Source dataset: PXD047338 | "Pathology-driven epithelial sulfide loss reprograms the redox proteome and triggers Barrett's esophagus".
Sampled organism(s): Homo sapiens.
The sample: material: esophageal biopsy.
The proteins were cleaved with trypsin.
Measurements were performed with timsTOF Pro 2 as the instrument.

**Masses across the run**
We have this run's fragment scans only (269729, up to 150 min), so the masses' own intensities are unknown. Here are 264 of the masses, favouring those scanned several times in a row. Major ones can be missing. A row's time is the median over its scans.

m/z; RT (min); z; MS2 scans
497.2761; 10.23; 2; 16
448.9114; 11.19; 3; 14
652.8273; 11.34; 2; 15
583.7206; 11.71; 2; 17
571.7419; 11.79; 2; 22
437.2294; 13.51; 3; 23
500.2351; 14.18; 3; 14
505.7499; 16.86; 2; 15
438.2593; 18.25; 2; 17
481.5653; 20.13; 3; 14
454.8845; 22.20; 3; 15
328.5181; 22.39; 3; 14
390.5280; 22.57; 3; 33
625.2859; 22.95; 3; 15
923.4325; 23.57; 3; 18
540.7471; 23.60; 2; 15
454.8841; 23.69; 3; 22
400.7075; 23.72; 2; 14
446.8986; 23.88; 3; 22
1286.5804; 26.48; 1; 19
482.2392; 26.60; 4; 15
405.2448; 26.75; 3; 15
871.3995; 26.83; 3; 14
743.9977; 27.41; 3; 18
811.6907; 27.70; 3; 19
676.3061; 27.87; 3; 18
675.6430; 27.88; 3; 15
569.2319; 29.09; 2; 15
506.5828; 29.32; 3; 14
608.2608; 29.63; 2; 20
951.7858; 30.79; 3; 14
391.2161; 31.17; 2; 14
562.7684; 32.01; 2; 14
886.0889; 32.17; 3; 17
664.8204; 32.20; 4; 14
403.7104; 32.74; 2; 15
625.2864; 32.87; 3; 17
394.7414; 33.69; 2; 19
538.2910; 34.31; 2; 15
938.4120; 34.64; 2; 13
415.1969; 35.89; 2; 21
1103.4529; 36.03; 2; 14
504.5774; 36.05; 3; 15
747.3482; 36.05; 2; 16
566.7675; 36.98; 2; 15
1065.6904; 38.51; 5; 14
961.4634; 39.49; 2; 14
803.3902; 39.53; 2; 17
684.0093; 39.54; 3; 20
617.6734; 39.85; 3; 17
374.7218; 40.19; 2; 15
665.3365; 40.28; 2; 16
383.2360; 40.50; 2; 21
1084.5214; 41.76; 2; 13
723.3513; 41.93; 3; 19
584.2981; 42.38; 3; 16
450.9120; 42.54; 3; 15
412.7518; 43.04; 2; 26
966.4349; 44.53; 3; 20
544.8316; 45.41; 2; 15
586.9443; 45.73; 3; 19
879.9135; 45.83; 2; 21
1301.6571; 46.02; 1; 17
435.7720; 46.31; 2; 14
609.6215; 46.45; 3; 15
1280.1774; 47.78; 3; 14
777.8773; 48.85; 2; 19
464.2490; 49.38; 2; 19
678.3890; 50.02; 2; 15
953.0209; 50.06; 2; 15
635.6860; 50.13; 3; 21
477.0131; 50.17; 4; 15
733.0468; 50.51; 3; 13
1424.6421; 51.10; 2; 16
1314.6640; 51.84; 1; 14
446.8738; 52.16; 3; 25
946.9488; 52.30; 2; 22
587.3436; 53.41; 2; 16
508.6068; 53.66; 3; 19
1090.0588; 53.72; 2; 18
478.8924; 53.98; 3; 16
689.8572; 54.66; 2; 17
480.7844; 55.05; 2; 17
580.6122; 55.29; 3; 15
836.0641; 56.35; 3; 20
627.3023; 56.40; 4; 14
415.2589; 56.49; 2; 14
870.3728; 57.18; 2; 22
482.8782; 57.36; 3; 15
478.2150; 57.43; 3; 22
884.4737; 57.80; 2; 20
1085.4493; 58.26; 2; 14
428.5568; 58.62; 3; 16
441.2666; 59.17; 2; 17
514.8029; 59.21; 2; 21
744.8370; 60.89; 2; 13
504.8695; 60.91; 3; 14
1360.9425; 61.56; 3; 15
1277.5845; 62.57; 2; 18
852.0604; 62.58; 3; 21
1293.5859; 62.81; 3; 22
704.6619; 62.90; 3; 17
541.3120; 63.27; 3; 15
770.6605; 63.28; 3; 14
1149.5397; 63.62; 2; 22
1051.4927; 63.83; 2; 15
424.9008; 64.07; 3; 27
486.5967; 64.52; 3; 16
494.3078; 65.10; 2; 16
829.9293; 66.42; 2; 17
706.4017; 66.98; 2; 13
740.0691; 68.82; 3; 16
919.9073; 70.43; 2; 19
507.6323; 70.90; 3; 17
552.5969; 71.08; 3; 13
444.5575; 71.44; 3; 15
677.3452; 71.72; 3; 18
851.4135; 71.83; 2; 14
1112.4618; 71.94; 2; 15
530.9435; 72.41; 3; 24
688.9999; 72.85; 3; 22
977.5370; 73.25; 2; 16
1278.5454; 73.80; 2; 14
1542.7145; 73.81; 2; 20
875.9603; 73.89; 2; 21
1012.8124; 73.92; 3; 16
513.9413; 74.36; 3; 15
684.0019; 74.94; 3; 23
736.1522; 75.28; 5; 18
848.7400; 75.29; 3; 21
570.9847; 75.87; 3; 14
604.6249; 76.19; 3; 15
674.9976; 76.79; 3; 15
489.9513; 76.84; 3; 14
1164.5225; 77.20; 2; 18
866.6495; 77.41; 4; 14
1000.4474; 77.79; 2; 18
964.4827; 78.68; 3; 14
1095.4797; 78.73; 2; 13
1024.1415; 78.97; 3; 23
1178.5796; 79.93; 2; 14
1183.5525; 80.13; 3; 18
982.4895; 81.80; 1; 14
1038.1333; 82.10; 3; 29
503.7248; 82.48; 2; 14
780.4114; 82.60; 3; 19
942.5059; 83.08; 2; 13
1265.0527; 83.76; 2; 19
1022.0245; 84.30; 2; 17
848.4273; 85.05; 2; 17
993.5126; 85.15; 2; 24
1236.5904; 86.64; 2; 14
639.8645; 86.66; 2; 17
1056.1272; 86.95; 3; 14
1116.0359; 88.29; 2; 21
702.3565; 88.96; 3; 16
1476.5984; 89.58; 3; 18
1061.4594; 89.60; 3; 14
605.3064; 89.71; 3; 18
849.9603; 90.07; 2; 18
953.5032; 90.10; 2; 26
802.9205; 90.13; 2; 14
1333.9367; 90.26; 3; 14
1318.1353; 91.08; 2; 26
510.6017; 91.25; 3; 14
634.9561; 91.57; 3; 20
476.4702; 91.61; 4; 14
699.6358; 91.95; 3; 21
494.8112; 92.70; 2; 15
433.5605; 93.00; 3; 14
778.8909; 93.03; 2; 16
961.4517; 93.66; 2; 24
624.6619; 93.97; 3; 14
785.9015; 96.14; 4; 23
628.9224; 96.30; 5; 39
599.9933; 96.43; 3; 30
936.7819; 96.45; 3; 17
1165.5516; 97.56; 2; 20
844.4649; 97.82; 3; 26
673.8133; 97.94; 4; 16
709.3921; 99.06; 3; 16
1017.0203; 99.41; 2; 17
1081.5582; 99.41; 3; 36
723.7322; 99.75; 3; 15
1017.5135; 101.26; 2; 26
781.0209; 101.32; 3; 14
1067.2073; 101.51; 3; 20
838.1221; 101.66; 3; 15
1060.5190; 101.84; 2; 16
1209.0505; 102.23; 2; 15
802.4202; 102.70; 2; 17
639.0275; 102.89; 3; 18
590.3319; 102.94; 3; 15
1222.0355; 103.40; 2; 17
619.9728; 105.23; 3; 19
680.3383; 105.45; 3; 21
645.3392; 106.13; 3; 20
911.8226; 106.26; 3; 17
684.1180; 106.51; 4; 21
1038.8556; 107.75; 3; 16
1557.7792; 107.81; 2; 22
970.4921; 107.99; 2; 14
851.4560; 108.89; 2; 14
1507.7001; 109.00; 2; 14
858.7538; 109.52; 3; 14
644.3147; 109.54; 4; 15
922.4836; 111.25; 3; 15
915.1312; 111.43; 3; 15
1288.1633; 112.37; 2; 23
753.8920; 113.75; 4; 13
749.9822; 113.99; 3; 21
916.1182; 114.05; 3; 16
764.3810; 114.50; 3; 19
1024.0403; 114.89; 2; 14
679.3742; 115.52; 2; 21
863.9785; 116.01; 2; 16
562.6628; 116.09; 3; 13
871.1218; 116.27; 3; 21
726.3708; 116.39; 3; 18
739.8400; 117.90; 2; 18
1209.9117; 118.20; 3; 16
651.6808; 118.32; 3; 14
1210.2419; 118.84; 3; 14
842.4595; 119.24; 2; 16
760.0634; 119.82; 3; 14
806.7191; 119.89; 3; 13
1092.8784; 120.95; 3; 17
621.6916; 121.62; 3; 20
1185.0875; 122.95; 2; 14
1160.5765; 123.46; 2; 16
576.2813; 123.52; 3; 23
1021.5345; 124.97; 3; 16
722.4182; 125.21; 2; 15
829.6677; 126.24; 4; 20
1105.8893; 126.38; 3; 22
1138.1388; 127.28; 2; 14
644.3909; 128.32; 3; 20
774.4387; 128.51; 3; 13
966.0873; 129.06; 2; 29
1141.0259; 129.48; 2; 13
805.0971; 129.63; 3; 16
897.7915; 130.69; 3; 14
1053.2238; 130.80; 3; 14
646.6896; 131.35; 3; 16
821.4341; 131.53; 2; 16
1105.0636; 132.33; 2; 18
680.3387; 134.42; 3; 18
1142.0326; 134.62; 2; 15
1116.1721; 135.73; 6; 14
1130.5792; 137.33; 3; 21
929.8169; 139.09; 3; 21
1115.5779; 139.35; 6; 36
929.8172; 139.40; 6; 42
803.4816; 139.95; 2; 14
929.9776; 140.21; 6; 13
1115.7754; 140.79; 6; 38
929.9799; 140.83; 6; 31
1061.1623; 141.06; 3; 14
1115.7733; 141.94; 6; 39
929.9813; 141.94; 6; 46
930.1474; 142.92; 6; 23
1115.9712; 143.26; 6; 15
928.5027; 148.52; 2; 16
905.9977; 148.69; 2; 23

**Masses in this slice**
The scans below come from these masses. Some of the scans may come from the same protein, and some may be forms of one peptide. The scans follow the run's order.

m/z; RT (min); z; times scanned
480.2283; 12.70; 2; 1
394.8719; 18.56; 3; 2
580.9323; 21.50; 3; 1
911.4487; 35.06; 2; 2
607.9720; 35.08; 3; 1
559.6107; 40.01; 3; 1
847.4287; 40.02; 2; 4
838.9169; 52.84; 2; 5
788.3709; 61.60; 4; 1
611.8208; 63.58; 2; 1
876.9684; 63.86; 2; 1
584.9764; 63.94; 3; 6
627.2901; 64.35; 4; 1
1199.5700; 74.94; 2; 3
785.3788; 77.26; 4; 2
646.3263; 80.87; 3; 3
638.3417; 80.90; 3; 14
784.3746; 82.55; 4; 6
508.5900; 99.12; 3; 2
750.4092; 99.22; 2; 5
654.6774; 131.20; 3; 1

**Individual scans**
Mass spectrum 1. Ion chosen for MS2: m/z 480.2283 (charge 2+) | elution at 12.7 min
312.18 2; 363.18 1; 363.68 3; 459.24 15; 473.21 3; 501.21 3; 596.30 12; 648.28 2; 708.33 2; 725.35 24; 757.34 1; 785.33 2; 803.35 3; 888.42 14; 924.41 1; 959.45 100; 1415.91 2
Suggested sequence: AYEHFHR (99%)
Peaks accounted for: 312.18 [y2], 459.24 [y3], 596.30 [y4], 725.35 [y5], 363.18 [y5++], 888.42 [y6], 501.21 [b4], 648.28 [b5], 785.33 [b6], 708.33 [y5-NH3], 757.34 [a6], 959.45 [prec]

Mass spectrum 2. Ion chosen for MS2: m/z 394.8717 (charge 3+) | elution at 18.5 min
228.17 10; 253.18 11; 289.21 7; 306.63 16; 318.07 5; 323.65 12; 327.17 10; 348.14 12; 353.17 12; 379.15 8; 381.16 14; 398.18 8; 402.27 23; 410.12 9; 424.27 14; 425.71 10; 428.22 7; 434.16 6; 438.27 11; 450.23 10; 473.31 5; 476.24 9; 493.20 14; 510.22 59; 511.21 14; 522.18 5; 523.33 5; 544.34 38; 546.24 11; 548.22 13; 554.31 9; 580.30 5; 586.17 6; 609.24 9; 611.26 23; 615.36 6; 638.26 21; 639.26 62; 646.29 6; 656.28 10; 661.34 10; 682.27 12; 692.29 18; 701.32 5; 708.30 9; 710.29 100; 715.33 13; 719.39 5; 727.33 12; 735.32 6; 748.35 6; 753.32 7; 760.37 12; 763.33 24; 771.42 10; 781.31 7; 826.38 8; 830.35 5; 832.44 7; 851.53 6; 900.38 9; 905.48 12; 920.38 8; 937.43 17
Suggested sequence: VKEEEAALAAK and an aluminium ion in place of three protons (+23.958 Da), position not fixed by the fragments (90%)
Peaks accounted for: 402.27 [y4], 473.31 [y5], 544.34 [y6], 826.38 [y8], 228.17 [b2], 510.22 [b4], 639.26 [b5], 710.29 [b6], 937.43 [y9-H2O], 692.29 [b6-H2O], 763.33 [b7-H2O], 611.26 [a5]

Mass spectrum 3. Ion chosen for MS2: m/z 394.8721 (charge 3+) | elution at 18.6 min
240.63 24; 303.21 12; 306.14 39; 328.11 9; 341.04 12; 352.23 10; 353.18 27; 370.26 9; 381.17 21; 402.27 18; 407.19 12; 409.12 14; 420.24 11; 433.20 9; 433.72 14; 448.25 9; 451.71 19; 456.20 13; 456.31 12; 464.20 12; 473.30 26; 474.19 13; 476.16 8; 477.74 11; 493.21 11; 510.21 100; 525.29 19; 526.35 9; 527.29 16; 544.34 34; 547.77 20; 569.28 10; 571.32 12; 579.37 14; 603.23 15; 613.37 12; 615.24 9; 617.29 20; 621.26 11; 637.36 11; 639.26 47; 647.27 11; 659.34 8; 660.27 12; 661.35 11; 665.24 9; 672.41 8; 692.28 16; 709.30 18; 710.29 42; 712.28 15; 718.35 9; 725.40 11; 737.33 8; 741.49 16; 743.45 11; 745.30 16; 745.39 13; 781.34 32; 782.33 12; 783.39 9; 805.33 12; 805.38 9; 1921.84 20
Same precursor as scan 2 and at about the same time. A modification may sit on another residue here, which would move the fragments between the two sites. The peaks in common include that scan's b4, b5, b6, y4, y5 and y6.
Suggested sequence: VKEEEAALAAK, carrying an aluminium ion in place of three protons (+23.958 Da) at an undetermined site (90%)
Peaks accounted for: 402.27 [y4], 473.30 [y5], 544.34 [y6], 381.17 [b3], 510.21 [b4], 639.26 [b5], 710.29 [b6], 781.34 [b7], 621.26 [b5-H2O], 692.28 [b6-H2O], 353.18 [a3]

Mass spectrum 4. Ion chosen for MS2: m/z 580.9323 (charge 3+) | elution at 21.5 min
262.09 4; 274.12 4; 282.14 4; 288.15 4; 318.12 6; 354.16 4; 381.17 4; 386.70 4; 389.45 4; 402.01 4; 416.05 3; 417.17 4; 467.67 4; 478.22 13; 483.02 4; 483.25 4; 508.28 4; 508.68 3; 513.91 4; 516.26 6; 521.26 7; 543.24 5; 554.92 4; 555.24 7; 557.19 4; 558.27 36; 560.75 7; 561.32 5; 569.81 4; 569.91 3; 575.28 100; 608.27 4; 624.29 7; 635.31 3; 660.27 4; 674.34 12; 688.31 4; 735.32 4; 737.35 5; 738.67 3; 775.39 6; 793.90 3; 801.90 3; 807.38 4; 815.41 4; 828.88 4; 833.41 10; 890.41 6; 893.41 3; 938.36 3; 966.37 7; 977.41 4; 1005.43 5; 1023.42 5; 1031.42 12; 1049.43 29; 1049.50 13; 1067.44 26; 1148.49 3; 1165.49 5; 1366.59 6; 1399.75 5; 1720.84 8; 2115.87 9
Suggested sequence: ENHLNQDDTVPESSR (99%)
Peaks accounted for: 478.22 [y4], 575.28 [y5], 288.15 [y5++], 674.34 [y6], 775.39 [y7], 890.41 [y8], 1005.43 [y9], 608.27 [b5], 966.37 [b8], 1067.44 [b9], 417.17 [b7-H2O++], 1049.43 [b9-H2O], 1148.49 [b10-H2O]

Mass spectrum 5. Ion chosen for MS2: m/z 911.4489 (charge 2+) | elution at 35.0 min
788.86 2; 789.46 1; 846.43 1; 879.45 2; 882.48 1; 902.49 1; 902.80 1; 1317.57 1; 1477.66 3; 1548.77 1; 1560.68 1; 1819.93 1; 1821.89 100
Suggested sequence: ALEQETRDGGQEYVVK (60%)
Peaks accounted for: 879.45 [y8], 1477.66 [b13], 788.86 [b14++], 1821.89 [prec]

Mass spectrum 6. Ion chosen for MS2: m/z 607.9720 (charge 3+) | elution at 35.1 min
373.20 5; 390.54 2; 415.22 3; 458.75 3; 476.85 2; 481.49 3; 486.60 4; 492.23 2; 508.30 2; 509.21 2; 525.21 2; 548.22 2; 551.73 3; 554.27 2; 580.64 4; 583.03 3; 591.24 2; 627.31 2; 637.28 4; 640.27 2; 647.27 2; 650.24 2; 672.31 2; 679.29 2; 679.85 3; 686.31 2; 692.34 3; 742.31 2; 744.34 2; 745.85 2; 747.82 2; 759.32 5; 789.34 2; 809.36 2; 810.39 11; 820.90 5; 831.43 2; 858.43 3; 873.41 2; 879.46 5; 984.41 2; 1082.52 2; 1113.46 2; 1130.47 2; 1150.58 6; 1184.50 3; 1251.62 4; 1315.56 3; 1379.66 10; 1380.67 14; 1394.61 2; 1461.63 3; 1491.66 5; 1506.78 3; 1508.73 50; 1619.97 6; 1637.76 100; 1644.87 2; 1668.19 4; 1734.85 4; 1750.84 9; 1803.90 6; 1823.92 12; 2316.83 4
Suggested sequence: ALEQETRDGGQEYVVK (99%)
Peaks accounted for: 508.30 [y4], 879.46 [y8], 1150.58 [y10], 1251.62 [y11], 1380.67 [y12], 1508.73 [y13], 1637.76 [y14], 1750.84 [y15], 672.31 [b6], 745.85 [y13-H2O++], 810.39 [y14-H2O++]

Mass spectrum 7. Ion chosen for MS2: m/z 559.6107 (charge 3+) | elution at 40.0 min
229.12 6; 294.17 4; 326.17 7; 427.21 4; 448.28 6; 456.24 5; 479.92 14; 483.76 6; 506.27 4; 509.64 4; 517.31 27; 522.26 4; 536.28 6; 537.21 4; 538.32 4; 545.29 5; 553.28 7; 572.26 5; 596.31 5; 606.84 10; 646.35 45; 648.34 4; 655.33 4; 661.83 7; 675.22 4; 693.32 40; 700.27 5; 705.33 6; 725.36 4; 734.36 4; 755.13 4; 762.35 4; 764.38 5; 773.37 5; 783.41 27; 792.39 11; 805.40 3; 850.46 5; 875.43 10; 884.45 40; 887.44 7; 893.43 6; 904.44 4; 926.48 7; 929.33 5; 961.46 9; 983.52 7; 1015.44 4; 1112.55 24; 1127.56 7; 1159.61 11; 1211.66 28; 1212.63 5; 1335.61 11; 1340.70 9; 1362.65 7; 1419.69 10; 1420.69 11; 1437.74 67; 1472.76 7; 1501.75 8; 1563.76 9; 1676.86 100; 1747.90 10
Suggested sequence: [Gln->pyro-Glu]-QQPEVEVTHETLQR (99%)
Peaks accounted for: 517.31 [y4], 646.35 [y5], 783.41 [y6], 884.45 [y7], 983.52 [y8], 1112.55 [y9], 1211.66 [y10], 1340.70 [y11], 1437.74 [y12], 479.92 [y12+++], 483.76 [y8-NH3++], 661.83 [y11-H2O++], 1420.69 [y12-NH3], 572.26 [b10-NH3++], 229.12 [int. EV], 655.33 [int. PEVEVT]

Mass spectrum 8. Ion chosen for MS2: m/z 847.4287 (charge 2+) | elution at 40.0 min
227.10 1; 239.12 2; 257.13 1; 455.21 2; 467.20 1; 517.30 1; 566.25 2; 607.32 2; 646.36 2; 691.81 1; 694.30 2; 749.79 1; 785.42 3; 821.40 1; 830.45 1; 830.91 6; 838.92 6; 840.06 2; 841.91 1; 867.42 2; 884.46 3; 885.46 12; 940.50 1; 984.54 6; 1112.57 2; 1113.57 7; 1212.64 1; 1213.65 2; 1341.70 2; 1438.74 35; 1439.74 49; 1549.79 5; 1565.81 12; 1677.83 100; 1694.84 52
Against scan 7, this peptide measures about 17.03 Da heavier. The peaks in common include that scan's y4, y5, y7 and y9.
Suggested sequence: QQPEVEVTHETLQR (90%)
Peaks accounted for: 517.30 [y4], 646.36 [y5], 884.46 [y7], 1112.57 [y9], 1565.81 [y13], 257.13 [b2], 867.42 [y7-NH3], 239.12 [b2-H2O], 694.30 [b6-NH3], 838.92 [prec-NH3++]

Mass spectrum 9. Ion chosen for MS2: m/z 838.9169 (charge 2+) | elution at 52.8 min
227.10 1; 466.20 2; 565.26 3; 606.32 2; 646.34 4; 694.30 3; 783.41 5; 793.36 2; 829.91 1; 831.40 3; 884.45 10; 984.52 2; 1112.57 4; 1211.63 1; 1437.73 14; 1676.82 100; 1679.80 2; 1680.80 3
Same neutral mass as scan 7, in a different charge state, but 13 min later. The peaks in common include scan 7's y5, y6, y7, y9 and y12.
Suggested sequence: [Gln->pyro-Glu]-QQPEVEVTHETLQR (99%)
Peaks accounted for: 646.34 [y5], 783.41 [y6], 884.45 [y7], 1112.57 [y9], 1211.63 [y10], 606.32 [y10++], 1437.73 [y12], 466.20 [b4], 565.26 [b5], 694.30 [b6], 793.36 [b7], 829.91 [prec-H2O++], 1676.82 [prec]

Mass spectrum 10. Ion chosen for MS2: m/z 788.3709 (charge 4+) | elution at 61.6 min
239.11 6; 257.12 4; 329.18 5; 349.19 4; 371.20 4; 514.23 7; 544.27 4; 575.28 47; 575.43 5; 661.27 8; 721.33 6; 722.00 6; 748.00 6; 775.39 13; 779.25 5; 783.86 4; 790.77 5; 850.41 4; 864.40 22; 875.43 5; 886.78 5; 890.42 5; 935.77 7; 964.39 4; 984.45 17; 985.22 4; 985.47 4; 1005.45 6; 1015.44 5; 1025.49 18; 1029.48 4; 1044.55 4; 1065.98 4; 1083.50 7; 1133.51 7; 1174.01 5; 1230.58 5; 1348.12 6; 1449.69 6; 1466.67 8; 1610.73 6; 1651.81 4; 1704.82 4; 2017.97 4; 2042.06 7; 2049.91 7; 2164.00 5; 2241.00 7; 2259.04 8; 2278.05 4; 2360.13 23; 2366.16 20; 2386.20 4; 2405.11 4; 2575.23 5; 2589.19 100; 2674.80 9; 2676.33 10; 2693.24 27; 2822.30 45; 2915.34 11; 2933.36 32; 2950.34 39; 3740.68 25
Suggested sequence: SLQQSW[Oxidation]ELLATHENHLNQDDTVPESSR (35%)
Peaks accounted for: 349.19 [y3], 575.28 [y5], 775.39 [y7], 890.42 [y8], 1005.45 [y9], 1133.51 [y10], 2049.91 [y18], 2405.11 [y21], 2822.30 [y24], 2950.34 [y25], 329.18 [b3], 544.27 [b5], 2017.97 [b17], 2259.04 [y20-NH3], 2589.19 [y22-H2O], 2933.36 [y25-NH3], 1466.67 [y25-H2O++], 783.86 [prec-H2O++++], 239.11 [int. TH], 257.12 [int. QQ]

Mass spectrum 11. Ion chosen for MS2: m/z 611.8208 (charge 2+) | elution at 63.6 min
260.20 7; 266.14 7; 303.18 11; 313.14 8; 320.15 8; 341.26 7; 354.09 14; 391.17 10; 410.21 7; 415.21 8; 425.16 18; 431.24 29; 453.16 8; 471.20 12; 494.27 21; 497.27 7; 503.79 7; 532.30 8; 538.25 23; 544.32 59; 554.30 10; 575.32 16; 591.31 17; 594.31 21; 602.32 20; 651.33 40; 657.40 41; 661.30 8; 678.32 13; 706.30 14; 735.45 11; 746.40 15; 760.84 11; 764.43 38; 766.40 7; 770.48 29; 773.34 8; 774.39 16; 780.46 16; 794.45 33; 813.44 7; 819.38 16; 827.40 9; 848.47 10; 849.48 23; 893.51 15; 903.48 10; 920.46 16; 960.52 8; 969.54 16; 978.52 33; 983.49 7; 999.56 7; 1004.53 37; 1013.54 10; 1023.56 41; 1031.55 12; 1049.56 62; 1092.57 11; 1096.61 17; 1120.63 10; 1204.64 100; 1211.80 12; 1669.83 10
Suggested sequence: EAEVLLLQQR + an aluminium ion in place of three protons (+23.958 Da) (site open) (90%)
Peaks accounted for: 303.18 [y2], 431.24 [y3], 544.32 [y4], 657.40 [y5], 770.48 [y6], 354.09 [b3], 453.16 [b4], 920.46 [b8], 1004.53 [y8-H2O], 661.30 [b6-H2O], 774.39 [b7-H2O], 425.16 [a4]

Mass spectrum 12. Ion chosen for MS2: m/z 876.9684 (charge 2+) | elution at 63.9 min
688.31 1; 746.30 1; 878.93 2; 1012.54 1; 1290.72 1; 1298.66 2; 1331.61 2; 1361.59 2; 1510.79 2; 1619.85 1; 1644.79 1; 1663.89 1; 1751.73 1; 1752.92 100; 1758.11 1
Suggested sequence: IEPDRAQADEVLQLR (60%)
Peaks accounted for: 1510.79 [y13], 1752.92 [prec]

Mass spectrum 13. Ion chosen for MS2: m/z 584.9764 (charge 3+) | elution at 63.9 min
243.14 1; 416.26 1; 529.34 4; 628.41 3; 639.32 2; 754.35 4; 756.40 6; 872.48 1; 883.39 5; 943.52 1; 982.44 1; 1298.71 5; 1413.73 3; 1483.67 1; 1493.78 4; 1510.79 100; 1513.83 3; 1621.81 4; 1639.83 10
Suggested sequence: IEPDRAQADEVLQLR (99%)
Peaks accounted for: 416.26 [y3], 529.34 [y4], 628.41 [y5], 872.48 [y7], 943.52 [y8], 1298.71 [y11], 1413.73 [y12], 1510.79 [y13], 1639.83 [y14], 243.14 [b2], 1493.78 [y13-NH3], 1621.81 [y14-H2O], 639.32 [int. PDRAQA]

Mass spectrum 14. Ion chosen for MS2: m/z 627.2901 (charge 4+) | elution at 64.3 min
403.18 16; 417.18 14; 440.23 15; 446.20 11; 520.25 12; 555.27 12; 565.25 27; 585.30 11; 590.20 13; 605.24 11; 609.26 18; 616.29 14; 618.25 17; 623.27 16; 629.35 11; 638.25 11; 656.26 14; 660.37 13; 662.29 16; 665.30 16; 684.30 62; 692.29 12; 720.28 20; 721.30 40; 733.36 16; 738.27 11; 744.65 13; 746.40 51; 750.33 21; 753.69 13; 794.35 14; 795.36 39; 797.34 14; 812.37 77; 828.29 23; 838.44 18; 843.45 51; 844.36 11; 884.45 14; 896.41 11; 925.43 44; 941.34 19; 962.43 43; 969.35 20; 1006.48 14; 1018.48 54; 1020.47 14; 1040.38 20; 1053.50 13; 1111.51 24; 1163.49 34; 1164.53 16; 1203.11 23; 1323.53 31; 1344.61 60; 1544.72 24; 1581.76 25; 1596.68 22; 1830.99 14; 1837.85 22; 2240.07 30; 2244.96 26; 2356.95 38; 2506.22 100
Suggested sequence: LQNDPQLEAEYQQLQEDHQR, carrying an aluminium ion in place of three protons (+23.958 Da) at an undetermined site (40%)
Peaks accounted for: 440.23 [y3], 555.27 [y4], 684.30 [y5], 812.37 [y6], 1053.50 [y8], 1344.61 [y10], 1544.72 [y12], 1006.48 [y16++], 720.28 [b6], 962.43 [b8], 794.35 [y6-H2O], 1164.53 [y9-NH3], 692.29 [a6]

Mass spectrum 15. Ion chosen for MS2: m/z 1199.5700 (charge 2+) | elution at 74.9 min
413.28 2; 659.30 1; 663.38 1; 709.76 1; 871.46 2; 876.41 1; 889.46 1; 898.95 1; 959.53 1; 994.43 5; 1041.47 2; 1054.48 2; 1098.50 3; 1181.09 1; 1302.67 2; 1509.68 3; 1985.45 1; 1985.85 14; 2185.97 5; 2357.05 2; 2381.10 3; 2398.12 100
Suggested sequence: LVSIPSYEPQETDSLSQM[Oxidation]ETK (60%)
Peaks accounted for: 1054.48 [y9], 1509.68 [y13], 1985.85 [y17], 2185.97 [y19], 413.28 [b4], 889.46 [b8], 1041.47 [y18-NH3++], 871.46 [b8-H2O], 2398.12 [prec]

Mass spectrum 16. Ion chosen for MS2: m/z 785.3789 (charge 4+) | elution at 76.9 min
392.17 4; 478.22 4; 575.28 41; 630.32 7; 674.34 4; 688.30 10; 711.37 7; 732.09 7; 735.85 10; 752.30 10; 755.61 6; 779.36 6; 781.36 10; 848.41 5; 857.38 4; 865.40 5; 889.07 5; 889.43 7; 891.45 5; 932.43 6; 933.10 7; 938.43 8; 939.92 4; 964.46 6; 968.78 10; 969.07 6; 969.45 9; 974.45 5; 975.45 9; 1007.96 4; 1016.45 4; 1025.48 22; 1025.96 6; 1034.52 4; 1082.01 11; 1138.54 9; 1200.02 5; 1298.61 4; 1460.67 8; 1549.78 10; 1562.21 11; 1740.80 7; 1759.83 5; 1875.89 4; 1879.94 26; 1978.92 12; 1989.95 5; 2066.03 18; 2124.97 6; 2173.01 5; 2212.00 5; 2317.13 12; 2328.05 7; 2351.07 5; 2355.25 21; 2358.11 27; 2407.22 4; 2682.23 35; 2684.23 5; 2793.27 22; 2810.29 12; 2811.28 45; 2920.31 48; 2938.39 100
Suggested sequence: SLQQSW[Trp->Kynurenin]ELLATHENHLNQDDTVPESSR (35%)
Peaks accounted for: 478.22 [y4], 575.28 [y5], 674.34 [y6], 1740.80 [y15], 1978.92 [y17], 1025.48 [y18++], 1082.01 [y19++], 1138.54 [y20++], 2682.23 [y23], 2810.29 [y24], 2938.39 [y25], 1016.45 [y18-H2O++], 2793.27 [y24-NH3], 2920.31 [y25-H2O], 1460.67 [y25-H2O++]

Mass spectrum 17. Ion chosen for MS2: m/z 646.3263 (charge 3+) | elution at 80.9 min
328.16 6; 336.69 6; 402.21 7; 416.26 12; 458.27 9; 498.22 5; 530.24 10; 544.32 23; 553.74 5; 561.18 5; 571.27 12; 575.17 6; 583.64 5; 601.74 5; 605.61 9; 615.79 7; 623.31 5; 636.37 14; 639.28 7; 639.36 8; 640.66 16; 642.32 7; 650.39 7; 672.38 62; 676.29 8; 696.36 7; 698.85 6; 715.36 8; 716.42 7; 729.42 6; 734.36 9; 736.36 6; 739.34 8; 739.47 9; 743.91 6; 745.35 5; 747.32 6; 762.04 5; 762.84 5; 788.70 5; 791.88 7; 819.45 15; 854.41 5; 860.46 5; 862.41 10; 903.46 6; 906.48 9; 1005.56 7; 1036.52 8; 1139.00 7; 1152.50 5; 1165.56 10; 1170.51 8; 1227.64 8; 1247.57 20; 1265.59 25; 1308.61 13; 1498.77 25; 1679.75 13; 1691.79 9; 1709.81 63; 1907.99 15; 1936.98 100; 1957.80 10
Suggested sequence: KVPDPVLEESFQQLQR plus an aluminium ion in place of three protons (+23.958 Da), site not determined (90%)
Peaks accounted for: 416.26 [y3], 544.32 [y4], 672.38 [y5], 336.69 [y5++], 819.45 [y6], 906.48 [y7], 530.24 [y8++], 1709.81 [y14], 636.37 [b6], 1265.59 [b11], 1170.51 [y9-H2O], 1691.79 [y14-H2O], 640.66 [prec-NH3+++]

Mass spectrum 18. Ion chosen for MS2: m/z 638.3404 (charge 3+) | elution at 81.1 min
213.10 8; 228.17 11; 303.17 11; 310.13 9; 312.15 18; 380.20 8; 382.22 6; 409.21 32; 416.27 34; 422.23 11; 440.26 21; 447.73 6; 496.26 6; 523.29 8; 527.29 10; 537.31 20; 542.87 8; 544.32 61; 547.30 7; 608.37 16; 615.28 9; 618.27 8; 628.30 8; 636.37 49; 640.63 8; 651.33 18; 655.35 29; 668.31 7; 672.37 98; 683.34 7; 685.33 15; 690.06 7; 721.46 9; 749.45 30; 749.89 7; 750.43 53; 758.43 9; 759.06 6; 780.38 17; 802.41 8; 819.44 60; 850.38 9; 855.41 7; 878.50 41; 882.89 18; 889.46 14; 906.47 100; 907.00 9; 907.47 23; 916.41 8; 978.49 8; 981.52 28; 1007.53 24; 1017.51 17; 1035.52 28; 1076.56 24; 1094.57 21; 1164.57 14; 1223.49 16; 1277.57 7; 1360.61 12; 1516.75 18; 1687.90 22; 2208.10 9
Relative to scan 17, this peptide measures about 23.96 Da lighter. Shared peaks include that scan's b6, y3, y4, y5, y6 and y7.
Suggested sequence: KVPDPVLEESFQQLQR (99%)
Peaks accounted for: 303.17 [y2], 416.27 [y3], 544.32 [y4], 672.37 [y5], 819.44 [y6], 906.47 [y7], 1035.52 [y8], 1164.57 [y9], 228.17 [b2], 440.26 [b4], 537.31 [b5], 636.37 [b6], 749.45 [b7], 878.50 [b8], 1007.53 [b9], 1094.57 [b10], 527.29 [y4-NH3], 655.35 [y5-NH3], 802.41 [y6-NH3], 889.46 [y7-NH3], 1017.51 [y8-H2O], 422.23 [b4-H2O], 1076.56 [b10-H2O], 608.37 [a6], 721.46 [a7], 409.21 [int. VPDP], 651.33 [int. PDPVLE]

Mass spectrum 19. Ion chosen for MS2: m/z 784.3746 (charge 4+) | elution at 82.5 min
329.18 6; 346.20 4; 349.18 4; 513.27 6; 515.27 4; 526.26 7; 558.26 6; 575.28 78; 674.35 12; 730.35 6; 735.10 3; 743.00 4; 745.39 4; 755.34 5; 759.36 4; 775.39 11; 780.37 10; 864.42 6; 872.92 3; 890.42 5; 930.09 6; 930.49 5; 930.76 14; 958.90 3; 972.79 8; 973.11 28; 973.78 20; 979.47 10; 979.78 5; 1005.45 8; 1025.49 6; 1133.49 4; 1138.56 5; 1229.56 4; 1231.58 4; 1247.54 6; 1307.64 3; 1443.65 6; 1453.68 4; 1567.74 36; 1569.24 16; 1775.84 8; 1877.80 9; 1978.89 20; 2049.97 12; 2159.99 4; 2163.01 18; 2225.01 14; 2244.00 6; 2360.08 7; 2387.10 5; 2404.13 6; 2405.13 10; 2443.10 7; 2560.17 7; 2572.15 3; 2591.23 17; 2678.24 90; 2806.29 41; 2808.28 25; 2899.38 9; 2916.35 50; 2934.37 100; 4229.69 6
Compared with scan 4, this peptide measures about 1393.69 Da heavier. Shared peaks include scan 4's y5, y6, y7, y8 and y9. Shifted by that mass: that scan's b8 to 2360.08 (b20 here).
Suggested sequence: SLQQSWELLATHENHLNQDDTVPESSR (99%)
Peaks accounted for: 349.18 [y3], 575.28 [y5], 674.35 [y6], 775.39 [y7], 890.42 [y8], 1005.45 [y9], 1133.49 [y10], 1247.54 [y11], 1978.89 [y17], 2163.01 [y19], 1138.56 [y20++], 759.36 [y20+++], 2405.13 [y21], 2591.23 [y22], 864.42 [y22+++], 2678.24 [y23], 2806.29 [y24], 2934.37 [y25], 329.18 [b3], 730.35 [b6], 2360.08 [b20], 2560.17 [b22], 1229.56 [y11-H2O], 2387.10 [y21-H2O], 2916.35 [y25-H2O], 526.26 [b5-H2O], 2443.10 [b21-H2O], 1567.74 [prec++]

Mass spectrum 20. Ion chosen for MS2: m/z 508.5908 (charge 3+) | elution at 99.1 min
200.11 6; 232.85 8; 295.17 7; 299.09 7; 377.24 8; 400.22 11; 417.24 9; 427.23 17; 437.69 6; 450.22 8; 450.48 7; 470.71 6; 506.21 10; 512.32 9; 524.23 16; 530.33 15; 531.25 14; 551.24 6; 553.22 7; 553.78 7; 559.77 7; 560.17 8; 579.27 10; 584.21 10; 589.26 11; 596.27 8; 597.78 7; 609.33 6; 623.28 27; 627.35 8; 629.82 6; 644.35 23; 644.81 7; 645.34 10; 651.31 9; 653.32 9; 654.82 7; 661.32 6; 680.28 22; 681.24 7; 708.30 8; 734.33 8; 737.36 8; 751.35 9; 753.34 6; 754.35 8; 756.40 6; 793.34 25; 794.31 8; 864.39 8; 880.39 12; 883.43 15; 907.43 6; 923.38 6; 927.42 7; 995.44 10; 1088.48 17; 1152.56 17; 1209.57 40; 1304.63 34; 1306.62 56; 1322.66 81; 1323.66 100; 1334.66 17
Suggested sequence: SLLGEVEQNLQAAK plus an aluminium ion in place of three protons (+23.958 Da), site not determined (40%)
Peaks accounted for: 417.24 [y4], 530.33 [y5], 1323.66 [y12], 880.39 [b8], 1306.62 [b12], 400.22 [y4-NH3], 627.35 [y6-NH3], 907.43 [y8-H2O], 653.32 [y12-H2O++], 734.33 [b7-H2O], 427.23 [int. NLQA]

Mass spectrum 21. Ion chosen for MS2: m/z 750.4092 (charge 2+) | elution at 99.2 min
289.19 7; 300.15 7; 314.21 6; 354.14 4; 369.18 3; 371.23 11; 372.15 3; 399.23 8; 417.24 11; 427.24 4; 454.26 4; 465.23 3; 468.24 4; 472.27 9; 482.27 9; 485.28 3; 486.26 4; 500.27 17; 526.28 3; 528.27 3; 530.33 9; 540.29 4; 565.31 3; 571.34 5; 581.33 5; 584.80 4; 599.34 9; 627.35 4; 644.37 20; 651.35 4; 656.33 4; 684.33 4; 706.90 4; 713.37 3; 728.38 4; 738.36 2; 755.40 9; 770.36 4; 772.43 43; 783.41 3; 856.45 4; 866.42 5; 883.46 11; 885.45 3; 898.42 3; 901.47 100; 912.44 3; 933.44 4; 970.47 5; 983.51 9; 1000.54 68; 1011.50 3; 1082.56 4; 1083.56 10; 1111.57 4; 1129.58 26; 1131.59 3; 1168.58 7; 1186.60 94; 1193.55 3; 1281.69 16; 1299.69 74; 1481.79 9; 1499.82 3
Suggested sequence: SLLGEVEQNLQAAK (99%)
Peaks accounted for: 289.19 [y3], 417.24 [y4], 530.33 [y5], 644.37 [y6], 772.43 [y7], 901.47 [y8], 1000.54 [y9], 1129.58 [y10], 1186.60 [y11], 1299.69 [y12], 706.90 [y13++], 314.21 [b3], 371.23 [b4], 500.27 [b5], 599.34 [b6], 728.38 [b7], 856.45 [b8], 970.47 [b9], 1083.56 [b10], 399.23 [y4-H2O], 627.35 [y6-NH3], 755.40 [y7-NH3], 883.46 [y8-H2O], 983.51 [y9-NH3], 1111.57 [y10-H2O], 1168.58 [y11-H2O], 584.80 [y11-H2O++], 1281.69 [y12-H2O], 482.27 [b5-H2O], 581.33 [b6-H2O], 472.27 [a5], 571.34 [a6], 300.15 [int. LGE], 354.14 [int. EQN-H2O], 372.15 [int. EQN]

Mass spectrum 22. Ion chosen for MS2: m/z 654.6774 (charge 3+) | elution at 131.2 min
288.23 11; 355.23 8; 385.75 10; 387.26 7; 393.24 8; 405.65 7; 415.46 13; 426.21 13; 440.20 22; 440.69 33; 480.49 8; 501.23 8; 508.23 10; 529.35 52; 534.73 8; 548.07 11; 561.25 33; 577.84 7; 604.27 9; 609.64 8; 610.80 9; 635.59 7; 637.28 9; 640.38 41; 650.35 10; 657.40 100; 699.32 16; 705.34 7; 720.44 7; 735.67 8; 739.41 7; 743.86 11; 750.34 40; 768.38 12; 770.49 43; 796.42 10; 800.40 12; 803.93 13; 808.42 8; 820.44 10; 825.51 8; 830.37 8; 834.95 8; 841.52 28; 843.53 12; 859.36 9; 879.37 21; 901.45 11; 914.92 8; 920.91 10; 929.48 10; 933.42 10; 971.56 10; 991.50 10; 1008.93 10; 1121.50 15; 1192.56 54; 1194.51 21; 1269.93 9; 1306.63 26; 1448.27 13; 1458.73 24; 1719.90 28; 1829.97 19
Suggested sequence: NQLLQEELEALQLQLR with an aluminium ion in place of three protons (+23.958 Da); the site is not settled (90%)
Peaks accounted for: 529.35 [y4], 657.40 [y5], 770.49 [y6], 385.75 [y6++], 841.52 [y7], 803.93 [y13++], 1719.90 [y14], 750.34 [b6], 879.37 [b7], 1121.50 [b9], 1192.56 [b10], 640.38 [y5-NH3], 1829.97 [y15-H2O], 508.23 [int. LLQE[Cation:Al]]

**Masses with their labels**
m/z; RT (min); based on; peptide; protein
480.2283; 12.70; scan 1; AYEHFHR; PPL
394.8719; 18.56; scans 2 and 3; VKEEEAALAAK, carrying an aluminium ion in place of three protons (+23.958 Da) at an undetermined site; PPL
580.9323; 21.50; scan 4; ENHLNQDDTVPESSR; PPL
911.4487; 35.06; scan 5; ALEQETRDGGQEYVVK (uncertain); PPL, if the peptide is right
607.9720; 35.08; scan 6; ALEQETRDGGQEYVVK; PPL
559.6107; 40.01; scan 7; [Gln->pyro-Glu]-QQPEVEVTHETLQR; PPL
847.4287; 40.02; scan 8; QQPEVEVTHETLQR; PPL
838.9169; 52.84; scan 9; [Gln->pyro-Glu]-QQPEVEVTHETLQR; PPL
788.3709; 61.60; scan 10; SLQQSW[Oxidation]ELLATHENHLNQDDTVPESSR (only a guess); PPL, if the peptide is right
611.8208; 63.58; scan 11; EAEVLLLQQR with an aluminium ion in place of three protons (+23.958 Da); the site is not settled; PPL
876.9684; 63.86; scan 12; IEPDRAQADEVLQLR (uncertain); PPL, if the peptide is right
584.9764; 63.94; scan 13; IEPDRAQADEVLQLR; PPL
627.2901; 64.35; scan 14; LQNDPQLEAEYQQLQEDHQR with an aluminium ion in place of three protons (+23.958 Da) (unlocalised) (only a guess); PPL, if the peptide is right
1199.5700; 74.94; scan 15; LVSIPSYEPQETDSLSQM[Oxidation]ETK (uncertain); PPL, if the peptide is right
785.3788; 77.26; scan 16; SLQQSW[Trp->Kynurenin]ELLATHENHLNQDDTVPESSR (only a guess); PPL, if the peptide is right
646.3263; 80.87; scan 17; KVPDPVLEESFQQLQR + an aluminium ion in place of three protons (+23.958 Da) (site open); PPL
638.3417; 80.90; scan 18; KVPDPVLEESFQQLQR; PPL
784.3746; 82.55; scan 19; SLQQSWELLATHENHLNQDDTVPESSR; PPL
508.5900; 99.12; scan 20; SLLGEVEQNLQAAK with an aluminium ion in place of three protons (+23.958 Da) (unlocalised) (only a guess); PPL, if the peptide is right
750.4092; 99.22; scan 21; SLLGEVEQNLQAAK; PPL
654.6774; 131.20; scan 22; NQLLQEELEALQLQLR with an aluminium ion in place of three protons (+23.958 Da) (unlocalised); PPL

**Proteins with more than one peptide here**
- Scans 1, 2, 3, 4, 6, 7, 8, 9, 11, 13, 17, 18, 19, 21 and 22: 11 peptides of Periplakin (PPL, O60437). These scans cover residues 620-646, 667-680, 731-737, 835-845, 869-882, 940-955, 964-995, 1000-1014 and 1028-1037 of its 1756 residues. Scans 5, 10, 12, 14, 15, 16 and 20 may belong here too.